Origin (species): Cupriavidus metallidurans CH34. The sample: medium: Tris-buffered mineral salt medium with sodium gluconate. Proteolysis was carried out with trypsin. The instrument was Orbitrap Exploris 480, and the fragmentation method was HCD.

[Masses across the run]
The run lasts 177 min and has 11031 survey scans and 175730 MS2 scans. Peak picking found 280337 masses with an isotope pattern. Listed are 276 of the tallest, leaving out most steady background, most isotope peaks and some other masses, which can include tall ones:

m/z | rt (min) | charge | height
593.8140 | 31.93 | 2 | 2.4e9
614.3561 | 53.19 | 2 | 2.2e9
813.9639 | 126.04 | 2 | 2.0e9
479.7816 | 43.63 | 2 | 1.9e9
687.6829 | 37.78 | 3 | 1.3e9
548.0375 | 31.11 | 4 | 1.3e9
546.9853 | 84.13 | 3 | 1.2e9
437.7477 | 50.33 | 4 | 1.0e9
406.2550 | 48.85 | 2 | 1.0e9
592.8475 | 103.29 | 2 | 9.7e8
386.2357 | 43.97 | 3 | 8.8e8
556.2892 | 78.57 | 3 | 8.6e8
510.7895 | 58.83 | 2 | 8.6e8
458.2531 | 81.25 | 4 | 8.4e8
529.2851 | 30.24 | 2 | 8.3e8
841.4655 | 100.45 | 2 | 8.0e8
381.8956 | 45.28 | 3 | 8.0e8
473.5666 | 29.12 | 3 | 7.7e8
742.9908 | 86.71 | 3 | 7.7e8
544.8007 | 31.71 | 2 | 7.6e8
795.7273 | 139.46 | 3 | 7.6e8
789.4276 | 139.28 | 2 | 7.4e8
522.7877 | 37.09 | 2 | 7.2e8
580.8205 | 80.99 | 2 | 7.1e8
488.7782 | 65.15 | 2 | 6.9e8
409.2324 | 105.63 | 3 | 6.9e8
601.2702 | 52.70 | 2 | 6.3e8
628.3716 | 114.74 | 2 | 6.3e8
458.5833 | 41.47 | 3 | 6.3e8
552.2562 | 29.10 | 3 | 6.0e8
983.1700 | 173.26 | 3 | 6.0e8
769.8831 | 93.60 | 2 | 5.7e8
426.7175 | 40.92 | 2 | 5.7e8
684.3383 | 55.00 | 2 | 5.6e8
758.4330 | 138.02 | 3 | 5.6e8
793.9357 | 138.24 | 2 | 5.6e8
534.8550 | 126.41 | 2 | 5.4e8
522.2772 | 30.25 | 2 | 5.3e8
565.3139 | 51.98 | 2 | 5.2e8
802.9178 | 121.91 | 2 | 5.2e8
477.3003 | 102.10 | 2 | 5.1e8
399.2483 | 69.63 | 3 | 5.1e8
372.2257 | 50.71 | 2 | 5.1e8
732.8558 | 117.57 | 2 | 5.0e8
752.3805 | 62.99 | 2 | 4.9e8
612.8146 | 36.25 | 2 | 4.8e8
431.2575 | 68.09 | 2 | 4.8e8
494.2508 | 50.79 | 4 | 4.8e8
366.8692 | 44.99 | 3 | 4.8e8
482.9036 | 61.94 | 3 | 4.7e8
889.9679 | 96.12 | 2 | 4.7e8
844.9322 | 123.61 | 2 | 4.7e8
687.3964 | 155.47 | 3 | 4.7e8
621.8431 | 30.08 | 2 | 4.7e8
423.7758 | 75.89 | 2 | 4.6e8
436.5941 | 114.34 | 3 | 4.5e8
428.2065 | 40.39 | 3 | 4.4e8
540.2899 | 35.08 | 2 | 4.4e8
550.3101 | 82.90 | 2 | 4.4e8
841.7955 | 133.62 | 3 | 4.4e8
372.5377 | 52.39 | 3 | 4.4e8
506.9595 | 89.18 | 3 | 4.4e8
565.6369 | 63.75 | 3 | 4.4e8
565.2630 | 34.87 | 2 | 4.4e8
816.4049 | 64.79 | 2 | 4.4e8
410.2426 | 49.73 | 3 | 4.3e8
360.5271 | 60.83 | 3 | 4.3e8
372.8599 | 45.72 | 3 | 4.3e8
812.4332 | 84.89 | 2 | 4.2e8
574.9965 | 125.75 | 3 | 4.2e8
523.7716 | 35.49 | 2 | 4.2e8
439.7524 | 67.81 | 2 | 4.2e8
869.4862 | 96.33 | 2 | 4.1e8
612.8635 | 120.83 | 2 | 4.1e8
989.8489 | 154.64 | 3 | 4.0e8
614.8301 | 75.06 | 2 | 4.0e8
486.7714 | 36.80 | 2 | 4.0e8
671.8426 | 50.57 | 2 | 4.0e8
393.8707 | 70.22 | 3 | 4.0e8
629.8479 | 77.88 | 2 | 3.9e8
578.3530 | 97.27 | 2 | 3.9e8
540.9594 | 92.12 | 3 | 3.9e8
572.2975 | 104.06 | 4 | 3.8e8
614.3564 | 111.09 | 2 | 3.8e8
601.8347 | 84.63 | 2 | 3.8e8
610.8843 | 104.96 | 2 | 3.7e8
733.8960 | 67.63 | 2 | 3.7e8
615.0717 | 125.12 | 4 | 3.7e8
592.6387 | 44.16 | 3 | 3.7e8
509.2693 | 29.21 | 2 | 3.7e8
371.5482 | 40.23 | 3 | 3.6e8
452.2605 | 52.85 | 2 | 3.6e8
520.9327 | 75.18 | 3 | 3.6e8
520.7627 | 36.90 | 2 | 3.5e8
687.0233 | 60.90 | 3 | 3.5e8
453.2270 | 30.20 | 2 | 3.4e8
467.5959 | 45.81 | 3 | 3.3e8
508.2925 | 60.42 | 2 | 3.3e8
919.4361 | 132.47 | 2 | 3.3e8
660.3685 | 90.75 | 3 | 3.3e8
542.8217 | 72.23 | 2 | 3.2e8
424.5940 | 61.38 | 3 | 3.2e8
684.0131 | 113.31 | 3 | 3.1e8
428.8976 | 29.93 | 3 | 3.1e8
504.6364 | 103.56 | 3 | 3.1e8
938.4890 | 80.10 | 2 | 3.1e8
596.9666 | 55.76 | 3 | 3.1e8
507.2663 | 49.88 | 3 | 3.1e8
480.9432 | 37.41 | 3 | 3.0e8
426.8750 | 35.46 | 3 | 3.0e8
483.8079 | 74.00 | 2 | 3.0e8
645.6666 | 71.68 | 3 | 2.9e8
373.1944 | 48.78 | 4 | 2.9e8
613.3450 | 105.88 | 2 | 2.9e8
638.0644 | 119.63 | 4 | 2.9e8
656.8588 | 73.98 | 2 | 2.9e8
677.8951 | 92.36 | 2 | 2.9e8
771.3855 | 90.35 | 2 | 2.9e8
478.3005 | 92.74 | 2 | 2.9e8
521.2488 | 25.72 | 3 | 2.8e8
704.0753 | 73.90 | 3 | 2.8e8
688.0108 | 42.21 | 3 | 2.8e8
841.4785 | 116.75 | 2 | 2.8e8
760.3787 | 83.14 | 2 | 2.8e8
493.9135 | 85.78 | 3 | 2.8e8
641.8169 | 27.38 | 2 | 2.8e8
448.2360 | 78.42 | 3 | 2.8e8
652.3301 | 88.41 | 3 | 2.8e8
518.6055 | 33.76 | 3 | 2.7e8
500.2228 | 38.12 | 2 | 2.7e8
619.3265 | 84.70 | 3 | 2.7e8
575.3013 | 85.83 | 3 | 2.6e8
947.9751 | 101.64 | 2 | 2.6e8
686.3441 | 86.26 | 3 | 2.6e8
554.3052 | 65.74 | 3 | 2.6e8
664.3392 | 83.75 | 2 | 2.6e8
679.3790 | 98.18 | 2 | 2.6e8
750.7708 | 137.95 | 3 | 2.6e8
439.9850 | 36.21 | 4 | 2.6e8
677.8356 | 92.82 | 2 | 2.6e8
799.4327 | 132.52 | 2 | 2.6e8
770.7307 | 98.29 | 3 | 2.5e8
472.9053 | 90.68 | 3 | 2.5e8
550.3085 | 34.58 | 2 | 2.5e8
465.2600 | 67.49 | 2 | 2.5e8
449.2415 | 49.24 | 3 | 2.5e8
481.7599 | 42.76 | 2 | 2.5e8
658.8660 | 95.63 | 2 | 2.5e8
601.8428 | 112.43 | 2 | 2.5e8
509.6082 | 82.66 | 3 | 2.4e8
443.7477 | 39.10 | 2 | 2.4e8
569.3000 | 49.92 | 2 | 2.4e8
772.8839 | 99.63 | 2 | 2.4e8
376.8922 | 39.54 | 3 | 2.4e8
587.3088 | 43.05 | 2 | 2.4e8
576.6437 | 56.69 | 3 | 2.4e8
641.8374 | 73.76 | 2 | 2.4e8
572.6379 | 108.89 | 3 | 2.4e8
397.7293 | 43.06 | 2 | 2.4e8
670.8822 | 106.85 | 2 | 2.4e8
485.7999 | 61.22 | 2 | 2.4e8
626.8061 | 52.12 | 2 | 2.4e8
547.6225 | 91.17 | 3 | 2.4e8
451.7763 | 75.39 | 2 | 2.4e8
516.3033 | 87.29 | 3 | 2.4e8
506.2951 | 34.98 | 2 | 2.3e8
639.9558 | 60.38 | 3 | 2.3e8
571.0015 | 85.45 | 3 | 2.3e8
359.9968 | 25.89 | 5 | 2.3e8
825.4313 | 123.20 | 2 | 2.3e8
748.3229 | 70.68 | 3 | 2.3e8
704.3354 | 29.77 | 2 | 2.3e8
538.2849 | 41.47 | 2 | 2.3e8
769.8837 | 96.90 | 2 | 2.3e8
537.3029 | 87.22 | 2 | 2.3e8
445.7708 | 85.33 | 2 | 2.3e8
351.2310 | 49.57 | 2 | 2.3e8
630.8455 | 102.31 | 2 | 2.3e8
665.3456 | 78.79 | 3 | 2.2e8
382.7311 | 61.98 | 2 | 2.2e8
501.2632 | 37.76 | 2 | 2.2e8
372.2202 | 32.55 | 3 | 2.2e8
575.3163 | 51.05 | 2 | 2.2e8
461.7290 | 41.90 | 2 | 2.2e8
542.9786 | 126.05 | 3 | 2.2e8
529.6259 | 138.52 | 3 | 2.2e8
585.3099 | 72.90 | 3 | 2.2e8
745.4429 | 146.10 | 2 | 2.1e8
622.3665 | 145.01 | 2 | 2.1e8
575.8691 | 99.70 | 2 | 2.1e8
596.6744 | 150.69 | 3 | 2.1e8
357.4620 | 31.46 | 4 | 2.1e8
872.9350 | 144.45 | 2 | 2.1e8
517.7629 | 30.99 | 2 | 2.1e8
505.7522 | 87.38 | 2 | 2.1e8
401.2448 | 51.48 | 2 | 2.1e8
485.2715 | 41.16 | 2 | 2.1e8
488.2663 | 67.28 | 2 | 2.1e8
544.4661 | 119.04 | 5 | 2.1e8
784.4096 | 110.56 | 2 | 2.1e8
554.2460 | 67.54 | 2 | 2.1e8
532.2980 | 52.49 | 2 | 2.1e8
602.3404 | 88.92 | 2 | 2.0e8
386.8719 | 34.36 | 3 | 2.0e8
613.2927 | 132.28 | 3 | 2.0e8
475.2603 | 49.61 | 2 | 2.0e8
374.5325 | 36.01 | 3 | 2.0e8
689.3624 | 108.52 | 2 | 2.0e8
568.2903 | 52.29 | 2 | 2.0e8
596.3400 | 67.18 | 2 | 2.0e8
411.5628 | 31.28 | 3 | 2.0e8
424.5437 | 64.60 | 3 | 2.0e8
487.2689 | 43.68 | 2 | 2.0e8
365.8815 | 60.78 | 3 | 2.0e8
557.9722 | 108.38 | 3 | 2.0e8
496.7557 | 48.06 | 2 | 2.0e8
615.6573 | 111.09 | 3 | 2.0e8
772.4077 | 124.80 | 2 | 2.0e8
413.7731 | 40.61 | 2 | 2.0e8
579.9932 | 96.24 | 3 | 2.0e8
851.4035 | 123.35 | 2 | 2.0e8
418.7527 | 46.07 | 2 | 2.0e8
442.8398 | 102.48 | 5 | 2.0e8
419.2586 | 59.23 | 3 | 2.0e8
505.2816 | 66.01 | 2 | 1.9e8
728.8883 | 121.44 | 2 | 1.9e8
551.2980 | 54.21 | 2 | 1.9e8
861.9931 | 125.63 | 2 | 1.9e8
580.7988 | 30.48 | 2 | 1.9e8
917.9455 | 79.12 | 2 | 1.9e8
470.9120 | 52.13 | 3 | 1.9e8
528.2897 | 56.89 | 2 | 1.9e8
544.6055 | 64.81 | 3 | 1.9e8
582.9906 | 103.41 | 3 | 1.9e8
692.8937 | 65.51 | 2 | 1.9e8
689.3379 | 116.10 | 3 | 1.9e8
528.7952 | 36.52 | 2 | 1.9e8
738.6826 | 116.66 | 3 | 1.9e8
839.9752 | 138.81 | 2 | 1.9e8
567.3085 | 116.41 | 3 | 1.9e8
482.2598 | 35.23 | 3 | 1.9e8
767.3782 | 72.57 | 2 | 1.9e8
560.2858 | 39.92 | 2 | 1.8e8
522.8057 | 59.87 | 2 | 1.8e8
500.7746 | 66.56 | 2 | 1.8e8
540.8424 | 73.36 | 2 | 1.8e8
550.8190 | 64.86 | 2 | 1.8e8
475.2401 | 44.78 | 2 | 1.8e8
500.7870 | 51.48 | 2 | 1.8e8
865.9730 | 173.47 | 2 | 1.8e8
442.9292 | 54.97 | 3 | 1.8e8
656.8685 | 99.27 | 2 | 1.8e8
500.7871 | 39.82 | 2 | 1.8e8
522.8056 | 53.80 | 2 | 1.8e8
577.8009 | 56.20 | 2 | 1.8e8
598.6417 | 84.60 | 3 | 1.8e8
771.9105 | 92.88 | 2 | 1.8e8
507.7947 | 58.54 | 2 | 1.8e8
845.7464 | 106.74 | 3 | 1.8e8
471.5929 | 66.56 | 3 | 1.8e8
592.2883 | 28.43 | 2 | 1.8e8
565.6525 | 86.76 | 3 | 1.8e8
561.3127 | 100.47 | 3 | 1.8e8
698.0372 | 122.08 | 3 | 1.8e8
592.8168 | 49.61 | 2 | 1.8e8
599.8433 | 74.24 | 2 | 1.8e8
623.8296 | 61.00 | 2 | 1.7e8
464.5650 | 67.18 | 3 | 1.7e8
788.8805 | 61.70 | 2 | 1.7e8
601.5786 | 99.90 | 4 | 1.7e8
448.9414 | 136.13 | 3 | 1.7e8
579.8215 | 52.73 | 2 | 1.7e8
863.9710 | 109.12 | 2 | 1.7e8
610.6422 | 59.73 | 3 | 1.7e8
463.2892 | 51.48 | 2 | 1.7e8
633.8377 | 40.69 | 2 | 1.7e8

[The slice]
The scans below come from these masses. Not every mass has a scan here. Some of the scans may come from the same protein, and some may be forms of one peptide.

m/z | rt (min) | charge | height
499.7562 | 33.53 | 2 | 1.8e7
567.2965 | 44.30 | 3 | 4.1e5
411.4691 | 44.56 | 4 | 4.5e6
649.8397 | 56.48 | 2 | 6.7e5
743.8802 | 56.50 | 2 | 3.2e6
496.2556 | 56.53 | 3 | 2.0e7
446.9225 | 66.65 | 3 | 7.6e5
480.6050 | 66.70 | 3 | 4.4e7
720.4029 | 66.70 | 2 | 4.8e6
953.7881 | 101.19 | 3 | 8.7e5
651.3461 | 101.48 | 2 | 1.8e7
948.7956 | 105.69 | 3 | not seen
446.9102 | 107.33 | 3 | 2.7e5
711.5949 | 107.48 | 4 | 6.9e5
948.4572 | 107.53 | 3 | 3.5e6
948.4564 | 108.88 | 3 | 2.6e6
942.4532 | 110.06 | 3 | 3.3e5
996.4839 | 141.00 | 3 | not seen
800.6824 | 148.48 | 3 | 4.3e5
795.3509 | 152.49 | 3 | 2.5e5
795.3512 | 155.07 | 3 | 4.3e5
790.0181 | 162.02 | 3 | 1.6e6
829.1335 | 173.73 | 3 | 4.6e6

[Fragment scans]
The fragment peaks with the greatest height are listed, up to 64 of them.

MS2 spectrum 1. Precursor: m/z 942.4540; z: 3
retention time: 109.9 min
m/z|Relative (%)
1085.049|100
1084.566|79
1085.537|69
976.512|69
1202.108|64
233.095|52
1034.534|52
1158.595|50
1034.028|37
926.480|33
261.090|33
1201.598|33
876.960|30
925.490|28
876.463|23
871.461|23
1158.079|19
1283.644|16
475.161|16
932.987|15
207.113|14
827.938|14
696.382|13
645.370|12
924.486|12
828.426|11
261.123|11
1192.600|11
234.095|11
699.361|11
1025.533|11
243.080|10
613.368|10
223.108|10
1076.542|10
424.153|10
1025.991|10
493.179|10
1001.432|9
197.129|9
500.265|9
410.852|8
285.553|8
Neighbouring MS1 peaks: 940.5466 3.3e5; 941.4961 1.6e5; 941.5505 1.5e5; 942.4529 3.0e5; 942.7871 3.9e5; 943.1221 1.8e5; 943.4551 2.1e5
Marked peaks:
645.37  y7
871.46  y9
827.94  y16++
876.46  y17++
932.99  y18++
976.51  y19++
1034.03  y20++
1084.57  y21++
1158.08  y22++
1201.60  y23++
261.09  b2
424.15  b3
924.49  y18-NH3++
1192.60  y23-H2O++
243.08  b2-H2O
493.18  b4-H2O
233.10  a2
876.96  y17++ M+1
1034.53  y20++ M+1
1202.11  y23++ M+1
What it could be:
* EMYSFTDSLN(-17.03)GENLTLRPEGTAAAVR (very low)

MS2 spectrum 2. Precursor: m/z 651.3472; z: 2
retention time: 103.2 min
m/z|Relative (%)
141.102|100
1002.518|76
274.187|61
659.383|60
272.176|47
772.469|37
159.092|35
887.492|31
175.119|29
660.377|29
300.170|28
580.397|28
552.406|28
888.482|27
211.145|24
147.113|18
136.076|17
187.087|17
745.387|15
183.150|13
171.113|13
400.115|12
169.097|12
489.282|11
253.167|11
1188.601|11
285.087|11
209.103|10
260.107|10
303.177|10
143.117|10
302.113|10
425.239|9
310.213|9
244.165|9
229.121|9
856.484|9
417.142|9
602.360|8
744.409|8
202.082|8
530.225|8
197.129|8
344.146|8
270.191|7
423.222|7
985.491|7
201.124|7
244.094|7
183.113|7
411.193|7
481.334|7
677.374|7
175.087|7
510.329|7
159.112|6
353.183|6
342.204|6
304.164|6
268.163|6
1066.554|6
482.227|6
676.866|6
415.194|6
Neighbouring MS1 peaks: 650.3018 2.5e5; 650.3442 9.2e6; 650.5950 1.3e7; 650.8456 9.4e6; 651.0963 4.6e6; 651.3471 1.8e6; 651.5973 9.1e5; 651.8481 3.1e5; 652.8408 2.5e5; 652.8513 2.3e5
Marked peaks:
175.12  y1
274.19  y2
489.28  y4
602.36  y5
659.38  y6
772.47  y7
887.49  y8
1002.52  y9
1188.60  y10
300.17  b2
415.19  b3
530.23  b4
985.49  y9-NH3
272.18  a2
143.12  internal LG-CO
171.11  internal LG
302.11  internal WD
344.15  internal DDL
417.14  internal WDD
159.09  imm. W
What it could be:
* LWDDLGLTNVR (very high)

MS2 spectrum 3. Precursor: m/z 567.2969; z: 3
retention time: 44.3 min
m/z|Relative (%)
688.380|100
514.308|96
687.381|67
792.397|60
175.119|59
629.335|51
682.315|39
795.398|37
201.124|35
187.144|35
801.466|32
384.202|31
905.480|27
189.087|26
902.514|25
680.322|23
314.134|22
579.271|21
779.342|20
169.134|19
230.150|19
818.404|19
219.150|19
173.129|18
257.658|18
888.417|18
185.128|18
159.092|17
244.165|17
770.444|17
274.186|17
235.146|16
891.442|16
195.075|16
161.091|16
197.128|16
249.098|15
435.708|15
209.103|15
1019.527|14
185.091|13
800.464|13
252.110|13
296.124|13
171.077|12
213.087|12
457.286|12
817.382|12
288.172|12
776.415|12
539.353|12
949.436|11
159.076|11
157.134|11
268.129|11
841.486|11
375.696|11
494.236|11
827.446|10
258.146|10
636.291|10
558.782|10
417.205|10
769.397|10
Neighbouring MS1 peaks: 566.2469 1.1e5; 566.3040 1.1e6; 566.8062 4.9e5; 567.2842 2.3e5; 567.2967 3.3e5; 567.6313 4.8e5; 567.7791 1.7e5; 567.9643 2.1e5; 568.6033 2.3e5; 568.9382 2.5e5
Marked peaks:
175.12  y1
457.29  y3
514.31  y4
257.66  y4++
629.34  y5
792.40  y6
905.48  y7
189.09  b2
682.32  b6
795.40  b7
171.08  b2-H2O
161.09  a2
494.24  internal IEHN
What it could be:
* STIEHNLLYDGPK(+57.02)R (moderate)

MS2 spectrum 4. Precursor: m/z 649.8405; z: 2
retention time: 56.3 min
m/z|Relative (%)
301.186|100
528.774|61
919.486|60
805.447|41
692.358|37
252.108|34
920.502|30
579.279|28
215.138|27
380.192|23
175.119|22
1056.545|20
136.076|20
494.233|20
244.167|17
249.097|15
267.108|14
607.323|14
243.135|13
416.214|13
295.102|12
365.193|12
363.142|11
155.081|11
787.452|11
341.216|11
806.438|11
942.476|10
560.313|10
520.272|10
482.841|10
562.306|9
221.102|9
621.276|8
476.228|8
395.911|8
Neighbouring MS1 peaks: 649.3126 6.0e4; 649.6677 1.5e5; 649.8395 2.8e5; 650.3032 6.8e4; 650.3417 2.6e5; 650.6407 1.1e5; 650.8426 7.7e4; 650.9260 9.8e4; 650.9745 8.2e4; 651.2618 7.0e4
Marked peaks:
244.17  y2
301.19  y3
416.21  y4
579.28  y5
692.36  y6
805.45  y7
919.49  y8
1056.55  y9
528.77  y9++
243.14  b2
380.19  b3
494.23  b4
607.32  b5
520.27  y9-NH3++
476.23  b4-H2O
215.14  a2
155.08  internal GP
249.10  internal EH-H2O
252.11  internal HN
267.11  internal EH
341.22  internal NLL
365.19  internal HNL
136.08  imm. Y
What it could be:
* IEHNLLYDGPK (very high)

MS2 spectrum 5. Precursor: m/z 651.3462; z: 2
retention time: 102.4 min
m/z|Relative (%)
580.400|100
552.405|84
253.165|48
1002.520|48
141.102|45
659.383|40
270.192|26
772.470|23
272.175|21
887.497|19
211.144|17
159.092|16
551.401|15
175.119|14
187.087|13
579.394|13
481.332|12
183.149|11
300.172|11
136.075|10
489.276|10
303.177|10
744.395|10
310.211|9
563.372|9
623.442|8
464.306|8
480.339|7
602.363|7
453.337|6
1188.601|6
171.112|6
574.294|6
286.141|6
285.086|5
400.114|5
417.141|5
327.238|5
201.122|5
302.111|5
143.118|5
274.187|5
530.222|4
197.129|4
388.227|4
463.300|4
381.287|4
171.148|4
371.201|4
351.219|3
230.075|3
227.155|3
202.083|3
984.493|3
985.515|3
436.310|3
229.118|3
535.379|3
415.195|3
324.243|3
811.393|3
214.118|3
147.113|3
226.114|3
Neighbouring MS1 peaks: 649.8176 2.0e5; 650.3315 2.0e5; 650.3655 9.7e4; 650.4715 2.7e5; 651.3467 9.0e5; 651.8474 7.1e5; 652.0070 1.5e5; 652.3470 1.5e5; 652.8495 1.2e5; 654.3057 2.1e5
Same precursor as scan 2. Shared peaks include that scan's y2, y4, y5, y6, y7, y8, y9 and y10.
Marked peaks:
175.12  y1
274.19  y2
388.23  y3
489.28  y4
602.36  y5
659.38  y6
772.47  y7
887.50  y8
1002.52  y9
1188.60  y10
300.17  b2
415.20  b3
530.22  b4
371.20  y3-NH3
984.49  y9-H2O
272.18  a2
286.14  internal DLG
417.14  internal WDD
159.09  imm. W
What it could be:
* LWDDLGLTNVR (very high)

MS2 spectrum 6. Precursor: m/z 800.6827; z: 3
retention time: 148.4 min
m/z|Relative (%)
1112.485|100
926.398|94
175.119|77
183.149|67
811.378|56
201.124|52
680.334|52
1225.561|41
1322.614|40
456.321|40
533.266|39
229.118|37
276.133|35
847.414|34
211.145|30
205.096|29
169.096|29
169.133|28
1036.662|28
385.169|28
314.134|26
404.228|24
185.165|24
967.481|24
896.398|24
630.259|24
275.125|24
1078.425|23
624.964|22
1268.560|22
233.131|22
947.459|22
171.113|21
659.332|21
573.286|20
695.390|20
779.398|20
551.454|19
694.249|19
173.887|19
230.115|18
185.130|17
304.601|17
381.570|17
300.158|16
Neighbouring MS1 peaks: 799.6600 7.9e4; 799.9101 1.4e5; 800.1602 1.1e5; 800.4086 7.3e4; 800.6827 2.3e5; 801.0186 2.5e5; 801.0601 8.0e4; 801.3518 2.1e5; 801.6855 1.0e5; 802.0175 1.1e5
Marked peaks:
175.12  y1
404.23  y4
533.27  y5
680.33  y6
811.38  y7
926.40  y8
1112.49  y9
1225.56  y10
1322.61  y11
694.25  b6
1078.43  b10
230.12  internal SAA
314.13  internal PTD
385.17  internal PTDA
What it could be:
* GM(+15.99)NDM(+15.99)LPTDAPLWDMFESAAR (very high)

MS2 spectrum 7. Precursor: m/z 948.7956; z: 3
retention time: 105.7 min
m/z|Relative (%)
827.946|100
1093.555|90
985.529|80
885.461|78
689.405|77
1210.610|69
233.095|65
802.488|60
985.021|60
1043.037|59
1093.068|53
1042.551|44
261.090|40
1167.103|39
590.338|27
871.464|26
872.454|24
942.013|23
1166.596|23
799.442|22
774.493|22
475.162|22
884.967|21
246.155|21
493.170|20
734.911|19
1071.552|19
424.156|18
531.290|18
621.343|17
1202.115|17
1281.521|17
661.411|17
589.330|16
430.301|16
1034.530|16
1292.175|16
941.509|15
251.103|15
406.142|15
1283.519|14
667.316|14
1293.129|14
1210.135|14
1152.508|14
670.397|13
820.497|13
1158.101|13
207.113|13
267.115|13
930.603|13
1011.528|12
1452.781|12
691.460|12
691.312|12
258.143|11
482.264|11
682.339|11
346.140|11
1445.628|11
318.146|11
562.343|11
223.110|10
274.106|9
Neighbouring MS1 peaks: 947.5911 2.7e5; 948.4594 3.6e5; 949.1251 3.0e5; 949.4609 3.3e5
Marked peaks:
871.46  y9
621.34  y12++
734.91  y14++
799.44  y15++
827.95  y16++
884.97  y17++
941.51  y18++
985.02  y19++
1042.55  y20++
1093.07  y21++
1166.60  y22++
1210.14  y23++
261.09  b2
424.16  b3
1158.10  y22-NH3++
406.14  b3-H2O
493.17  b4-H2O
233.10  a2
885.46  y17++ M+1
942.01  y18++ M+1
985.53  y19++ M+1
1167.10  y22++ M+1
What it could be:
* EMYSFTDSLNGENLTLRPEGTAAAVR as its M+2 isotope (moderate)
* EMYSFTDSLN(+0.98)GENLTLRPEGTAAAVR as its M+1 isotope (very low)
Either deamidation, or the instrument picked a heavier isotope.

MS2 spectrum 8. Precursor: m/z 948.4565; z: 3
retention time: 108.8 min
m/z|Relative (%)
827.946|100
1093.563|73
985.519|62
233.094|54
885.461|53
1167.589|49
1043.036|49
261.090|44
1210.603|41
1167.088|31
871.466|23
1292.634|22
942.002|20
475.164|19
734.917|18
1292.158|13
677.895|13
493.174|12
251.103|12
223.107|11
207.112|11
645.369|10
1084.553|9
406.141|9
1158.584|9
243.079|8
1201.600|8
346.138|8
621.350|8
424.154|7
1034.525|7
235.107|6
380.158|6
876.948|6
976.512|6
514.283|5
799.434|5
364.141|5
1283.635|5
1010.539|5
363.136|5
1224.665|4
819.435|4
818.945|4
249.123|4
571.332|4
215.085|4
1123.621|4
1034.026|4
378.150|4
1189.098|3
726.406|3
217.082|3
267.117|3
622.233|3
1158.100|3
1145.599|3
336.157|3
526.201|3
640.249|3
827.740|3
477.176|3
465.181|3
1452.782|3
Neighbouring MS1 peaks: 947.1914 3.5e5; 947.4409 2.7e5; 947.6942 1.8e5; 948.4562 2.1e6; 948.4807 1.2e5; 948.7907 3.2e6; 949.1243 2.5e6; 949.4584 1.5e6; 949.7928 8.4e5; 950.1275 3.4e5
Marked peaks:
645.37  y7
871.47  y9
514.28  y10++
621.35  y12++
677.90  y13++
734.92  y14++
799.43  y15++
827.95  y16++
885.46  y17++
942.00  y18++
985.52  y19++
1043.04  y20++
1093.56  y21++
1167.09  y22++
1210.60  y23++
261.09  b2
424.15  b3
1010.54  y10-NH3
1123.62  y11-NH3
1224.67  y12-NH3
726.41  y14-NH3++
818.95  y16-H2O++
819.44  y16-NH3++
876.95  y17-NH3++
976.51  y19-H2O++
1034.03  y20-H2O++
1034.53  y20-NH3++
1084.55  y21-H2O++
1158.10  y22-H2O++
1158.58  y22-NH3++
1201.60  y23-H2O++
1283.64  y24-NH3++
243.08  b2-H2O
406.14  b3-H2O
493.17  b4-H2O
640.25  b5-H2O
233.09  a2
207.11  internal SF-CO
217.08  internal TD
223.11  internal YS-CO
235.11  internal SF
249.12  internal FT
251.10  internal YS
336.16  internal SFT
1167.59  y22++ M+1
What it could be:
* EMYSFTDSLN(+0.98)GENLTLRPEGTAAAVR (very high)

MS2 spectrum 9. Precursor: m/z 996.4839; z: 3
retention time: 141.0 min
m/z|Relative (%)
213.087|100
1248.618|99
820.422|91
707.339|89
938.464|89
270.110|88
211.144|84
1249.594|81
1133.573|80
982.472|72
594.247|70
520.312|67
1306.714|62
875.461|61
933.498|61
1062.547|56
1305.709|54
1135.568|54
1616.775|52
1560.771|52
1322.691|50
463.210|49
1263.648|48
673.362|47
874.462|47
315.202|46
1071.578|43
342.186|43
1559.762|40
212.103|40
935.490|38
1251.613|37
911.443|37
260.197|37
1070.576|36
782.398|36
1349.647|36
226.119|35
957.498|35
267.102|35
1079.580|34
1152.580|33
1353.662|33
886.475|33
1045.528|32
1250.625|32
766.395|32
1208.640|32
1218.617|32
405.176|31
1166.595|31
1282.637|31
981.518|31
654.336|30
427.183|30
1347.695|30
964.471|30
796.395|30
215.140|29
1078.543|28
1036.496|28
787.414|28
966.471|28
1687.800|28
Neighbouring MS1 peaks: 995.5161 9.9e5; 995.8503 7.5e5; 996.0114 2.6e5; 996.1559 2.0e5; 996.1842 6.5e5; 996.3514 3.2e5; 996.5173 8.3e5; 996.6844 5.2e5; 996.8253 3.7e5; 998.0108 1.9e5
Marked peaks:
463.21  y3
594.25  y4
707.34  y5
820.42  y6
933.50  y7
1062.55  y8
1133.57  y9
1248.62  y10
1347.70  y11
1559.76  y13
1616.78  y14
1687.80  y15
654.34  b5
782.40  b7
911.44  b8
982.47  b9
1152.58  b11
1045.53  y8-NH3
964.47  b9-H2O
1078.54  b10-NH3
1135.57  b11-NH3
1282.64  b12-NH3
1353.66  b13-NH3
226.12  internal AGP
270.11  internal GPD
427.18  internal PDVD
1560.77  y13 M+1
What it could be:
* QFHQLGAEALGFAGPDVDAEIILMC(+57.02)QR as its M+1 isotope (high)

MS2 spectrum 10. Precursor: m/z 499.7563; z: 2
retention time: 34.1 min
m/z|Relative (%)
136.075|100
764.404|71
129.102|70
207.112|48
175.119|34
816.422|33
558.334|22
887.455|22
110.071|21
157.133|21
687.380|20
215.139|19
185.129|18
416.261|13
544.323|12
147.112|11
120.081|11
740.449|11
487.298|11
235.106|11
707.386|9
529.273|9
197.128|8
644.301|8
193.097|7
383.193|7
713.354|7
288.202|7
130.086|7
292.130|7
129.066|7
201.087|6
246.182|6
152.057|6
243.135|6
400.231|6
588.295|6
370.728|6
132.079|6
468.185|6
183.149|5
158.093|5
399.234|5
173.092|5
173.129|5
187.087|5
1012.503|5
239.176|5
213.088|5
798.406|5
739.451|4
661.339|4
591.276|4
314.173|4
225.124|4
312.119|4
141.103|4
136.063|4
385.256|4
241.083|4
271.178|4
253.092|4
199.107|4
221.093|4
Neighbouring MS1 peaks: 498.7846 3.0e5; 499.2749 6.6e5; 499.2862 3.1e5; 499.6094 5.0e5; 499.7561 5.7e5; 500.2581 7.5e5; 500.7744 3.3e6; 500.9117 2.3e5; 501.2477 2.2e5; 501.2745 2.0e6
Marked peaks:
175.12  y1
288.20  y2
416.26  y3
544.32  y4
707.39  y5
764.40  y6
235.11  b2
292.13  b3
158.09  y1-NH3
271.18  y2-NH3
399.23  y3-NH3
207.11  a2
136.08  imm. Y
What it could be:
* AYGYQQIR (very high)

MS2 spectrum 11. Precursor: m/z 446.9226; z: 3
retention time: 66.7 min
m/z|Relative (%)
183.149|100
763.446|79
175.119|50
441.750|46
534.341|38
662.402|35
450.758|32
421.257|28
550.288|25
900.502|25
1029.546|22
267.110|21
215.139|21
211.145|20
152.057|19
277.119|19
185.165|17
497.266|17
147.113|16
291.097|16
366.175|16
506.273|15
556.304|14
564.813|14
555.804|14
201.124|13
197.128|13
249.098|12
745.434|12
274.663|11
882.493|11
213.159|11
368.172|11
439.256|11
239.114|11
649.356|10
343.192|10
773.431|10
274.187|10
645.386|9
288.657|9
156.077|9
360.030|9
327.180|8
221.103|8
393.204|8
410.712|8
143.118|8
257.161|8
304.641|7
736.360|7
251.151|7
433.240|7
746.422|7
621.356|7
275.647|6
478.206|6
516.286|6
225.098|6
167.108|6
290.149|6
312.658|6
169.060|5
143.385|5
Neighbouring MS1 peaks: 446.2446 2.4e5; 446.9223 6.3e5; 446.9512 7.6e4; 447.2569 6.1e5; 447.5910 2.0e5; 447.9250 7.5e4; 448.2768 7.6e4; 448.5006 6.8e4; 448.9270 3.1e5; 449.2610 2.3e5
Marked peaks:
175.12  y1
274.19  y2
421.26  y3
534.34  y4
662.40  y5
763.45  y6
900.50  y7
450.76  y7++
1029.55  y8
564.81  y9++
621.36  y10++
211.15  b2
439.26  b4
288.66  b5++
257.16  y2-NH3
745.43  y6-H2O
746.42  y6-NH3
882.49  y7-H2O
441.75  y7-H2O++
506.27  y8-H2O++
555.80  y9-H2O++
556.30  y9-NH3++
183.15  a2
185.17  internal IV-CO
213.16  internal IV
221.10  internal HT-H2O
239.11  internal HT
249.10  internal EH-H2O
267.11  internal EH
366.18  internal VEH
What it could be:
* PIVEHTQLFVR (very high)

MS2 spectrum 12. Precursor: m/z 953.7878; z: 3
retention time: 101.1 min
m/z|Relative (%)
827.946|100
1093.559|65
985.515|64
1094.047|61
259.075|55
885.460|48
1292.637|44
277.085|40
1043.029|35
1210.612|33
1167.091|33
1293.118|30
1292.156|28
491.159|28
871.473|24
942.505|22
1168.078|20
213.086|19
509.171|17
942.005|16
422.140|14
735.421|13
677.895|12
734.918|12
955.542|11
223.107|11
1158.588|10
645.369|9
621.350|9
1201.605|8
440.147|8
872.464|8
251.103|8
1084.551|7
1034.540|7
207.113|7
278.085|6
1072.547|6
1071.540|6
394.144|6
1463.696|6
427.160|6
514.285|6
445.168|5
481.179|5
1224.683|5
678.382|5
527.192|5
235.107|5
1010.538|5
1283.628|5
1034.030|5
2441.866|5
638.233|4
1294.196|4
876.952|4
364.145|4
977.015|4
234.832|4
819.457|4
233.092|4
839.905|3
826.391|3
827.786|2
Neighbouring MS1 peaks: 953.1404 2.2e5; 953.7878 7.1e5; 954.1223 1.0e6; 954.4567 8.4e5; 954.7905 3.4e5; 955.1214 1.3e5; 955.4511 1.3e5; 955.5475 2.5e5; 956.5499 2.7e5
Compared with scan 8, this peptide measures about 15.99 Da heavier. The peaks in common include scan 8's y16++, y17++, y18++, y19++, y20++, y21++, y22++ and y23++. Shifted by that mass: that scan's b2 to 277.09, b3 to 440.15.
Marked peaks:
645.37  y7
871.47  y9
514.29  y10++
621.35  y12++
677.90  y13++
734.92  y14++
827.95  y16++
885.46  y17++
942.01  y18++
985.52  y19++
1043.03  y20++
1093.56  y21++
1167.09  y22++
1210.61  y23++
1292.16  y24++
277.09  b2
440.15  b3
1010.54  y10-NH3
1224.68  y12-NH3
876.95  y17-NH3++
977.02  y19-NH3++
1034.03  y20-H2O++
1084.55  y21-H2O++
1158.59  y22-NH3++
1201.61  y23-H2O++
1283.63  y24-NH3++
213.09  b2-CH4SO
259.08  b2-H2O
422.14  b3-H2O
509.17  b4-H2O
207.11  internal SF-CO
223.11  internal YS-CO
233.09  internal YS-H2O
235.11  internal SF
251.10  internal YS
735.42  y14++ M+1
942.51  y18++ M+1
1034.54  y20-H2O++ M+1
What it could be:
* EM(+15.99)YSFTDSLN(+0.98)GENLTLRPEGTAAAVR (very high)

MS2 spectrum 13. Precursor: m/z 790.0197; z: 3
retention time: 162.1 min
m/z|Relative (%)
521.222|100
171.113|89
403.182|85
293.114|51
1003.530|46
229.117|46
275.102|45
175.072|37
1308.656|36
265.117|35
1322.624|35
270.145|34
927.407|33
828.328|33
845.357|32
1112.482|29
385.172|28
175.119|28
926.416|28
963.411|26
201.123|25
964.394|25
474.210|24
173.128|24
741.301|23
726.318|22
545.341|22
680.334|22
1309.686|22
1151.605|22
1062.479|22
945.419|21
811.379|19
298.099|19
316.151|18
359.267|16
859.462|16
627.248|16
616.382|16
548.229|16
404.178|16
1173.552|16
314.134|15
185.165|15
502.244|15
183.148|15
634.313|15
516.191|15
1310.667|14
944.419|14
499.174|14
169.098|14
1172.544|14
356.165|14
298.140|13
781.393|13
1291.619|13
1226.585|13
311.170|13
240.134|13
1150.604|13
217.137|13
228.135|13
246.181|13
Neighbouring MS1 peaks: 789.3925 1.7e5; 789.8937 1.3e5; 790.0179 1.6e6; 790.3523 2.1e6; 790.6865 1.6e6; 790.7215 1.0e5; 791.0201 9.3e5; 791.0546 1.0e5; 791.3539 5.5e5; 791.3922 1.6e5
Compared with scan 6, this peptide measures about 31.99 Da lighter. Recurring here: that scan's y1, y6, y7, y8, y9 and y11.
Marked peaks:
175.12  y1
680.33  y6
811.38  y7
926.42  y8
1112.48  y9
1322.62  y11
548.23  y9-NH3++
741.30  b7-H2O
What it could be:
* GMNDMLPTDAPLWDMFESAAR (high)
Likely co-fragmented peptide: VAVGTFGSGWAWLVK (2+, m/z 789.43): b2 171.11, y2 246.18, y3 359.27, y4 545.34, y5 616.38, y10 1150.60

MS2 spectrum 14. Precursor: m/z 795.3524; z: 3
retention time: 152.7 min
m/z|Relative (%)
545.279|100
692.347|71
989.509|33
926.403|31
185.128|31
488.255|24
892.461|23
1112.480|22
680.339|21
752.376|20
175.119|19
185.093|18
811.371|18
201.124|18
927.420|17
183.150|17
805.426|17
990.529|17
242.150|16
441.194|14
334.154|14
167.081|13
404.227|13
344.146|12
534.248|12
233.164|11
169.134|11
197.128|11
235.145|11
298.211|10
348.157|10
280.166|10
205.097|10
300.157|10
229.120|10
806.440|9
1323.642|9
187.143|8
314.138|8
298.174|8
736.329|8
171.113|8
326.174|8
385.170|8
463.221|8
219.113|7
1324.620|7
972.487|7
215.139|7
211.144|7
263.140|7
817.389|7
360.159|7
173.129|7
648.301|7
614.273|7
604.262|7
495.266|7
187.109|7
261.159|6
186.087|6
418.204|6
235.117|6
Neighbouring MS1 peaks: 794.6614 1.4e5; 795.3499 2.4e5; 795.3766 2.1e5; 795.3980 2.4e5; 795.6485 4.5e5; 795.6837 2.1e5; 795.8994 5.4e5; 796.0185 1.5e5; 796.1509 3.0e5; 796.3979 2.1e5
Marked peaks:
175.12  y1
404.23  y4
680.34  y6
811.37  y7
926.40  y8
1112.48  y9
What it could be:
* GM(+15.99)NDMLPTDAPLWDMFESAAR (low)
* GMNDM(+15.99)LPTDAPLWDMFESAAR (low)
The peaks do not settle the modification site.

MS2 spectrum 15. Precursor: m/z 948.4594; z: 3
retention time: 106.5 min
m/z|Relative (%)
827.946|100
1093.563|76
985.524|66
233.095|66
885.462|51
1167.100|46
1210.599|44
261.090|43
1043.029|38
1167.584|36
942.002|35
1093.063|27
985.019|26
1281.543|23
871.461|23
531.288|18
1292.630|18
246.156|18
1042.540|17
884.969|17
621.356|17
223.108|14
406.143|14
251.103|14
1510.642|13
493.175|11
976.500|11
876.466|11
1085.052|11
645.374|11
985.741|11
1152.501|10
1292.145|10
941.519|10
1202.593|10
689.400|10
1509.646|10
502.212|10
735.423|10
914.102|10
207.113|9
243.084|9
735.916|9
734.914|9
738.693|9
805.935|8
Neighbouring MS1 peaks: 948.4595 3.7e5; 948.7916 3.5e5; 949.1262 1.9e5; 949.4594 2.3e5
Same precursor as scan 8, but 2 min earlier. Recurring here: that scan's y16++, y17++, y18++, y19++, y20++, y21++, y22++ and y23++.
Marked peaks:
645.37  y7
871.46  y9
621.36  y12++
734.91  y14++
827.95  y16++
885.46  y17++
942.00  y18++
985.52  y19++
1043.03  y20++
1093.56  y21++
1167.10  y22++
1210.60  y23++
1292.15  y24++
261.09  b2
876.47  y17-H2O++
976.50  y19-H2O++
1085.05  y21-NH3++
243.08  b2-H2O
406.14  b3-H2O
493.18  b4-H2O
233.10  a2
223.11  internal YS-CO
251.10  internal YS
What it could be:
* EMYSFTDSLN(+0.98)GENLTLRPEGTAAAVR (high)

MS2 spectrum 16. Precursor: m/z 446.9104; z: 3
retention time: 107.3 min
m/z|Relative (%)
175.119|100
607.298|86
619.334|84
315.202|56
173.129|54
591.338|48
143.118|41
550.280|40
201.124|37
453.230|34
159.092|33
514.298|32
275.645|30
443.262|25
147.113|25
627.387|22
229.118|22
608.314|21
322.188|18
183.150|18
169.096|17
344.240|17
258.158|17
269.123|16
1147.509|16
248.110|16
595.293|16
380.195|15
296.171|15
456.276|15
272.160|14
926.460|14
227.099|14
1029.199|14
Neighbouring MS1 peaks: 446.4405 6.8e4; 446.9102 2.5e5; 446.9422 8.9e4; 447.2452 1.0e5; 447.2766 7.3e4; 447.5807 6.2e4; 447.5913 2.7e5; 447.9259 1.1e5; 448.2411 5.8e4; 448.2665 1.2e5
Marked peaks:
175.12  y1
322.19  y2
453.23  y3
550.28  y4
275.65  y4++
607.30  y5
456.28  b3
619.33  b4
591.34  a4
159.09  imm. W
What it could be:
* RLWYIGPMFR (very high)

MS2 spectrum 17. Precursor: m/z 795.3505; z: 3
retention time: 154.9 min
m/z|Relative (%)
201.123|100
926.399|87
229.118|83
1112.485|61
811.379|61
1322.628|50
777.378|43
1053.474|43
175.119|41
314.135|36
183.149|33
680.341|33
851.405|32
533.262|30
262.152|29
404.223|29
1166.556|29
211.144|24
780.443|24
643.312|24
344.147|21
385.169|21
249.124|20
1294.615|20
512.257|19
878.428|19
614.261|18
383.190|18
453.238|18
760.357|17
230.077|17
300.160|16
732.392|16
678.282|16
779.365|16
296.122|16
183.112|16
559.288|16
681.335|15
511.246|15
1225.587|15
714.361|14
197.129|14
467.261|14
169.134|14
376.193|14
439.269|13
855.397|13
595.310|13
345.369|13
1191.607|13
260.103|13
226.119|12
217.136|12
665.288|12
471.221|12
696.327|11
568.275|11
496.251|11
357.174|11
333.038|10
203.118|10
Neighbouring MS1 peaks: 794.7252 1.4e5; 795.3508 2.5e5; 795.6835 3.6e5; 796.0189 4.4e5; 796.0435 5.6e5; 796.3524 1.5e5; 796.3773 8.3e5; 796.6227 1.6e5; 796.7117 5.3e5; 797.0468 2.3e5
Marked peaks:
175.12  y1
404.22  y4
533.26  y5
680.34  y6
811.38  y7
926.40  y8
1112.49  y9
1225.59  y10
1322.63  y11
614.26  b6-CH4SO
314.14  internal PTD
385.17  internal PTDA
595.31  internal PTDAPL
What it could be:
* GMNDM(+15.99)LPTDAPLWDMFESAAR (low)
* GM(+15.99)NDMLPTDAPLWDMFESAAR (low)
The peaks do not settle the modification site.

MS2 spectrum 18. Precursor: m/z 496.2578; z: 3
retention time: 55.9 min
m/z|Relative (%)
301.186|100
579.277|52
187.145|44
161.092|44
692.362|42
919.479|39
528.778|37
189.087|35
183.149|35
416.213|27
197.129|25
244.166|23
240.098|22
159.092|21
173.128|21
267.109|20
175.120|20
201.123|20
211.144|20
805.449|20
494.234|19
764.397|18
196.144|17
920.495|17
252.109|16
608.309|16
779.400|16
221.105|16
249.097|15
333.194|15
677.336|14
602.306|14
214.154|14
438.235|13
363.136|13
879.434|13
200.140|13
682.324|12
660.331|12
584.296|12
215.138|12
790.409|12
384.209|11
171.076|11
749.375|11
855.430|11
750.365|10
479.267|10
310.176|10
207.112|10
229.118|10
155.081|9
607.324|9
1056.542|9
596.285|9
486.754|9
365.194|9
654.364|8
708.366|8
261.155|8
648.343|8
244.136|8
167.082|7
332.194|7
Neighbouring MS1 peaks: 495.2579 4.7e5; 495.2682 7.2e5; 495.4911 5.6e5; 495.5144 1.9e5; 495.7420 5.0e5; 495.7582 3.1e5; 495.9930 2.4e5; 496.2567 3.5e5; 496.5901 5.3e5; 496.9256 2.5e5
Compared with scan 4, this peptide measures about 188.09 Da heavier. Shared peaks include that scan's y3, y4, y5, y6, y7, y8, y9 and y9++. Shifted by that mass: scan 4's b4 to 682.32 (b6 here).
Marked peaks:
244.17  y2
301.19  y3
416.21  y4
579.28  y5
692.36  y6
805.45  y7
919.48  y8
1056.54  y9
528.78  y9++
189.09  b2
682.32  b6
584.30  y10-H2O++
171.08  b2-H2O
161.09  a2
365.19  internal HNL
494.23  internal IEHN
What it could be:
* STIEHNLLYDGPK (very high)

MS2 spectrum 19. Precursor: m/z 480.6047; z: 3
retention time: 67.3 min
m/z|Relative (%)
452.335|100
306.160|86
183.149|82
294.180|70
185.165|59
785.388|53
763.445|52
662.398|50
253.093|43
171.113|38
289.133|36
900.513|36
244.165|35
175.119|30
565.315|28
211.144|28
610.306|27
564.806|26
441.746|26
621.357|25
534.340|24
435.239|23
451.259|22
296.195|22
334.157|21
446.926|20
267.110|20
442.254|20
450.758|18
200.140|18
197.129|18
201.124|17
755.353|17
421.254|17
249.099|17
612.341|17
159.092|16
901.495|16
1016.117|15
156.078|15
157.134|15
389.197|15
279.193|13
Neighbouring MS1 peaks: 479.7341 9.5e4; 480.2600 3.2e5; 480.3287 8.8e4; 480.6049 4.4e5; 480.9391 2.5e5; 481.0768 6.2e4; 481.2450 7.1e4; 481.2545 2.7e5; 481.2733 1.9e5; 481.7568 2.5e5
Compared with scan 11, this peptide measures about 101.05 Da heavier. Recurring here: scan 11's y3, y4, y5, y6, y7, y7++, y9++ and y10++.
Marked peaks:
175.12  y1
421.25  y3
534.34  y4
662.40  y5
763.45  y6
900.51  y7
450.76  y7++
564.81  y9++
621.36  y10++
441.75  y7-H2O++
612.34  y10-H2O++
294.18  b3-H2O
171.11  a2
What it could be:
* TPIVEHTQLFVR (very high)

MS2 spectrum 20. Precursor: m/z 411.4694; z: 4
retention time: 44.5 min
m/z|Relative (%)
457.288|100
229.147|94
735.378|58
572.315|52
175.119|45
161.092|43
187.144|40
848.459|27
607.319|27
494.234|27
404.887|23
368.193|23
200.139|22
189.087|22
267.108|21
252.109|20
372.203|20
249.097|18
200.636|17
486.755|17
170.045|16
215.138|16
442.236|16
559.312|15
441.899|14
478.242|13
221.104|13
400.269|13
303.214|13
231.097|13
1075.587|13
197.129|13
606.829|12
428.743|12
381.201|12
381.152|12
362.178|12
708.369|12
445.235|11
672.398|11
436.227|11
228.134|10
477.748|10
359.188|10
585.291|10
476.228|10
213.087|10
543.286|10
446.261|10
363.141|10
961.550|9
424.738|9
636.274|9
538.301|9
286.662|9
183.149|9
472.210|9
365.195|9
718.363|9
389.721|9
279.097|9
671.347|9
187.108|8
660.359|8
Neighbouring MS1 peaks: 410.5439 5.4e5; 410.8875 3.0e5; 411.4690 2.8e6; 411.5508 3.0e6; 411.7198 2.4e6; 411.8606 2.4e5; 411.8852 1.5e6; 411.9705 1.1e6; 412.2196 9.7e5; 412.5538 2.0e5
Relative to scan 18, the neutral mass is about 156.10 Da heavier. The peaks in common include scan 18's b2. Moved by the same mass: scan 18's y2 to 400.27 (y3 here), y3 to 457.29 (y4 here), y4 to 572.32 (y5 here), y5 to 735.38 (y6 here), y6 to 848.46 (y7 here).
Marked peaks:
175.12  y1
303.21  y2
400.27  y3
200.64  y3++
457.29  y4
229.15  y4++
572.32  y5
286.66  y5++
735.38  y6
368.19  y6++
848.46  y7
424.74  y7++
961.55  y8
1075.59  y9
538.30  y9++
606.83  y10++
404.89  y10+++
671.35  y11++
189.09  b2
359.19  y6-H2O++
161.09  a2
187.14  internal TI-CO
197.13  internal TI-H2O
200.14  internal NL-CO
215.14  internal TI
228.13  internal NL
249.10  internal EH-H2O
252.11  internal HN
267.11  internal EH
279.10  internal YD
363.14  internal EHN-H2O
365.20  internal HNL
381.15  internal EHN
494.23  internal IEHN
What it could be:
* STIEHNLLYDGPKR (very high)

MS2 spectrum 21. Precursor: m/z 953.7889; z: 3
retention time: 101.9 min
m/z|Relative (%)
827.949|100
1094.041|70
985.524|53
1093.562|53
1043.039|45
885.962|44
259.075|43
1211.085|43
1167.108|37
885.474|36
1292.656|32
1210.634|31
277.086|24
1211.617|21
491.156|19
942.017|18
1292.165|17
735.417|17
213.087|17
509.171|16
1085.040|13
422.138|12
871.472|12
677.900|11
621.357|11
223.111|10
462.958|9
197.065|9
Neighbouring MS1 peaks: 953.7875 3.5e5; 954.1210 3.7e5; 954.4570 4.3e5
Same precursor as scan 12. Shared peaks include that scan's y17++, y18++, y19++, y20++, y21++, y22++, y23++ and y24++.
Marked peaks:
871.47  y9
621.36  y12++
677.90  y13++
827.95  y16++
885.47  y17++
942.02  y18++
985.52  y19++
1043.04  y20++
1093.56  y21++
1167.11  y22++
1210.63  y23++
1292.17  y24++
277.09  b2
1085.04  y21-NH3++
213.09  b2-CH4SO
259.08  b2-H2O
422.14  b3-H2O
509.17  b4-H2O
1292.66  y24++ M+1
What it could be:
* EM(+15.99)YSFTDSLN(+0.98)GENLTLRPEGTAAAVR (moderate)
* EM(+15.99)YSFTDSLNGEN(+0.98)LTLRPEGTAAAVR (very low)
The peaks do not settle the modification site.

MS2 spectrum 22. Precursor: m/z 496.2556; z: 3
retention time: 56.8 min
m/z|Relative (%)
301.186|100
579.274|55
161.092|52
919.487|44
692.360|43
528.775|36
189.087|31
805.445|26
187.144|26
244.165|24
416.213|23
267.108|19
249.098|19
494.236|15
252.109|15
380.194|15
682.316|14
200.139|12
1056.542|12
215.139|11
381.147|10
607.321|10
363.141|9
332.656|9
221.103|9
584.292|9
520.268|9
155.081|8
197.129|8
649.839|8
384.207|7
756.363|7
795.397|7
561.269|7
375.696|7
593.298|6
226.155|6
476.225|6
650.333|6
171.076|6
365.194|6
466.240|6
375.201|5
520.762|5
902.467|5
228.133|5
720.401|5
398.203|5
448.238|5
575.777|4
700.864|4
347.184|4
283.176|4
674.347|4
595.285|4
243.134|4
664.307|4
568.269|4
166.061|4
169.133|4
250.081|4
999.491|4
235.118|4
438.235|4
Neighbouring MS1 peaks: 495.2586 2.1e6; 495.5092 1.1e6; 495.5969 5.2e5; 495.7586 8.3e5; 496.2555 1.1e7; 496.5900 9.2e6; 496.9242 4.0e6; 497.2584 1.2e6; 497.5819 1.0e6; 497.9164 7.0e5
Same precursor as scan 18. The peaks in common include scan 18's y3, y4, y5, y6, y7, y8, y9 and y9++.
Marked peaks:
244.17  y2
301.19  y3
416.21  y4
579.27  y5
692.36  y6
805.45  y7
919.49  y8
1056.54  y9
528.78  y9++
593.30  y10++
649.84  y11++
189.09  b2
568.27  b5
682.32  b6
795.40  b7
398.20  b7++
226.16  y2-H2O
283.18  y3-H2O
561.27  y5-H2O
674.35  y6-H2O
902.47  y8-NH3
520.27  y9-NH3++
584.29  y10-H2O++
171.08  b2-H2O
664.31  b6-H2O
332.66  b6-H2O++
161.09  a2
155.08  internal GP
187.14  internal TI-CO
197.13  internal TI-H2O
200.14  internal NL-CO
215.14  internal TI
228.13  internal NL
243.13  internal IE
249.10  internal EH-H2O
252.11  internal HN
267.11  internal EH
365.19  internal HNL
380.19  internal IEH
494.24  internal IEHN
What it could be:
* STIEHNLLYDGPK (very high)

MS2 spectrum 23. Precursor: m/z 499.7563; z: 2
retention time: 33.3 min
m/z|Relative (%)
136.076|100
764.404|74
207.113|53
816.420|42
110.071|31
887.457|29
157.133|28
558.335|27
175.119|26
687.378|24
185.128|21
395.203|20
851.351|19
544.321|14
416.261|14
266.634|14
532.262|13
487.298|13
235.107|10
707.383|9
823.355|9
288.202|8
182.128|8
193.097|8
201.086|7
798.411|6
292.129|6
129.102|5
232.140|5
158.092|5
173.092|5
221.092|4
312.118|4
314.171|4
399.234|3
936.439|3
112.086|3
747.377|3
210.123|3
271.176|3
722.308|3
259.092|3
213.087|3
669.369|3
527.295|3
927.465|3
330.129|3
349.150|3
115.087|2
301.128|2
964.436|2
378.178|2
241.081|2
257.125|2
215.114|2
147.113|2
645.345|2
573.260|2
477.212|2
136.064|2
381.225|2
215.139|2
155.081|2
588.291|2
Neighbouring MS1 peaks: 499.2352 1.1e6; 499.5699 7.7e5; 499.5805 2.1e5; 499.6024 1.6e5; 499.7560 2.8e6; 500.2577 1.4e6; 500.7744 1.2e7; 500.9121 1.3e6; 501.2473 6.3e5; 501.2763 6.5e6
Same precursor as scan 10. Recurring here: that scan's b2, b3, y1, y2, y3, y4, y5 and y6.
Marked peaks:
175.12  y1
288.20  y2
416.26  y3
544.32  y4
707.38  y5
764.40  y6
927.47  y7
235.11  b2
292.13  b3
158.09  y1-NH3
271.18  y2-NH3
399.23  y3-NH3
527.30  y4-NH3
747.38  y6-NH3
207.11  a2
193.10  internal YG-CO
221.09  internal YG
257.13  internal QQ
349.15  internal GYQ
477.21  internal GYQQ
112.09  imm. R-NH3
136.08  imm. Y
What it could be:
* AYGYQQIR (very high)

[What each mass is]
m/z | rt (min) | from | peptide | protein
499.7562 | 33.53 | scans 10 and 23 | AYGYQQIR | hisS
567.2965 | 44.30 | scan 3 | STIEHNLLYDGPK(+57.02)R (uncertain) | hisS, if the peptide is right
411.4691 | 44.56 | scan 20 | STIEHNLLYDGPKR | hisS
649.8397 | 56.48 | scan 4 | IEHNLLYDGPK | hisS
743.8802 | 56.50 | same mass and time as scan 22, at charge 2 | STIEHNLLYDGPK | hisS
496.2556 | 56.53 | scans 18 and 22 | STIEHNLLYDGPK | hisS
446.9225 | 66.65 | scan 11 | PIVEHTQLFVR | hisS
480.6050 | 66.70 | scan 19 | TPIVEHTQLFVR | hisS
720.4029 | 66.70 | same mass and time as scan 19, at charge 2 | TPIVEHTQLFVR | hisS
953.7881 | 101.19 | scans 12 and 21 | EM(+15.99)YSFTDSLN(+0.98)GENLTLRPEGTAAAVR | hisS
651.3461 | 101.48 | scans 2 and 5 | LWDDLGLTNVR | hisS
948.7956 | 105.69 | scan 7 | EMYSFTDSLNGENLTLRPEGTAAAVR as its M+2 isotope (uncertain) | hisS
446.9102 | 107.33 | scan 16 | RLWYIGPMFR | hisS
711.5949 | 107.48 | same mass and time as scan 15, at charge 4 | EMYSFTDSLN(+0.98)GENLTLRPEGTAAAVR | hisS
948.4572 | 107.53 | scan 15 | EMYSFTDSLN(+0.98)GENLTLRPEGTAAAVR | hisS
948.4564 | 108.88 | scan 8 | EMYSFTDSLN(+0.98)GENLTLRPEGTAAAVR | hisS
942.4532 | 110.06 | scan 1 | EMYSFTDSLN(-17.03)GENLTLRPEGTAAAVR (only a guess) | hisS, if the peptide is right
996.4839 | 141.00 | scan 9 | QFHQLGAEALGFAGPDVDAEIILMC(+57.02)QR as its M+1 isotope | hisS
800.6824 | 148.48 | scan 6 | GM(+15.99)NDM(+15.99)LPTDAPLWDMFESAAR | hisS
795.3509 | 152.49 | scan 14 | GM(+15.99)NDMLPTDAPLWDMFESAAR (site uncertain) | hisS
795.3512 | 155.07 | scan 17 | GMNDM(+15.99)LPTDAPLWDMFESAAR (site uncertain) | hisS
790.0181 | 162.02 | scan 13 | GMNDMLPTDAPLWDMFESAAR | hisS
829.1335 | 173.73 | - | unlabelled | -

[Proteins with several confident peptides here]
- Scans 2, 4, 5, 6, 7, 8, 9, 10, 11, 12, 13, 14, 15, 16, 17, 18, 19, 20, 21, 22 and 23: 11 peptides of Histidine--tRNA ligase (hisS, Q1LLJ2). These scans cover residues 17-37, 42-61, 73-121 and 132-169 of its 447 residues. Scans 1 and 3 may belong here too.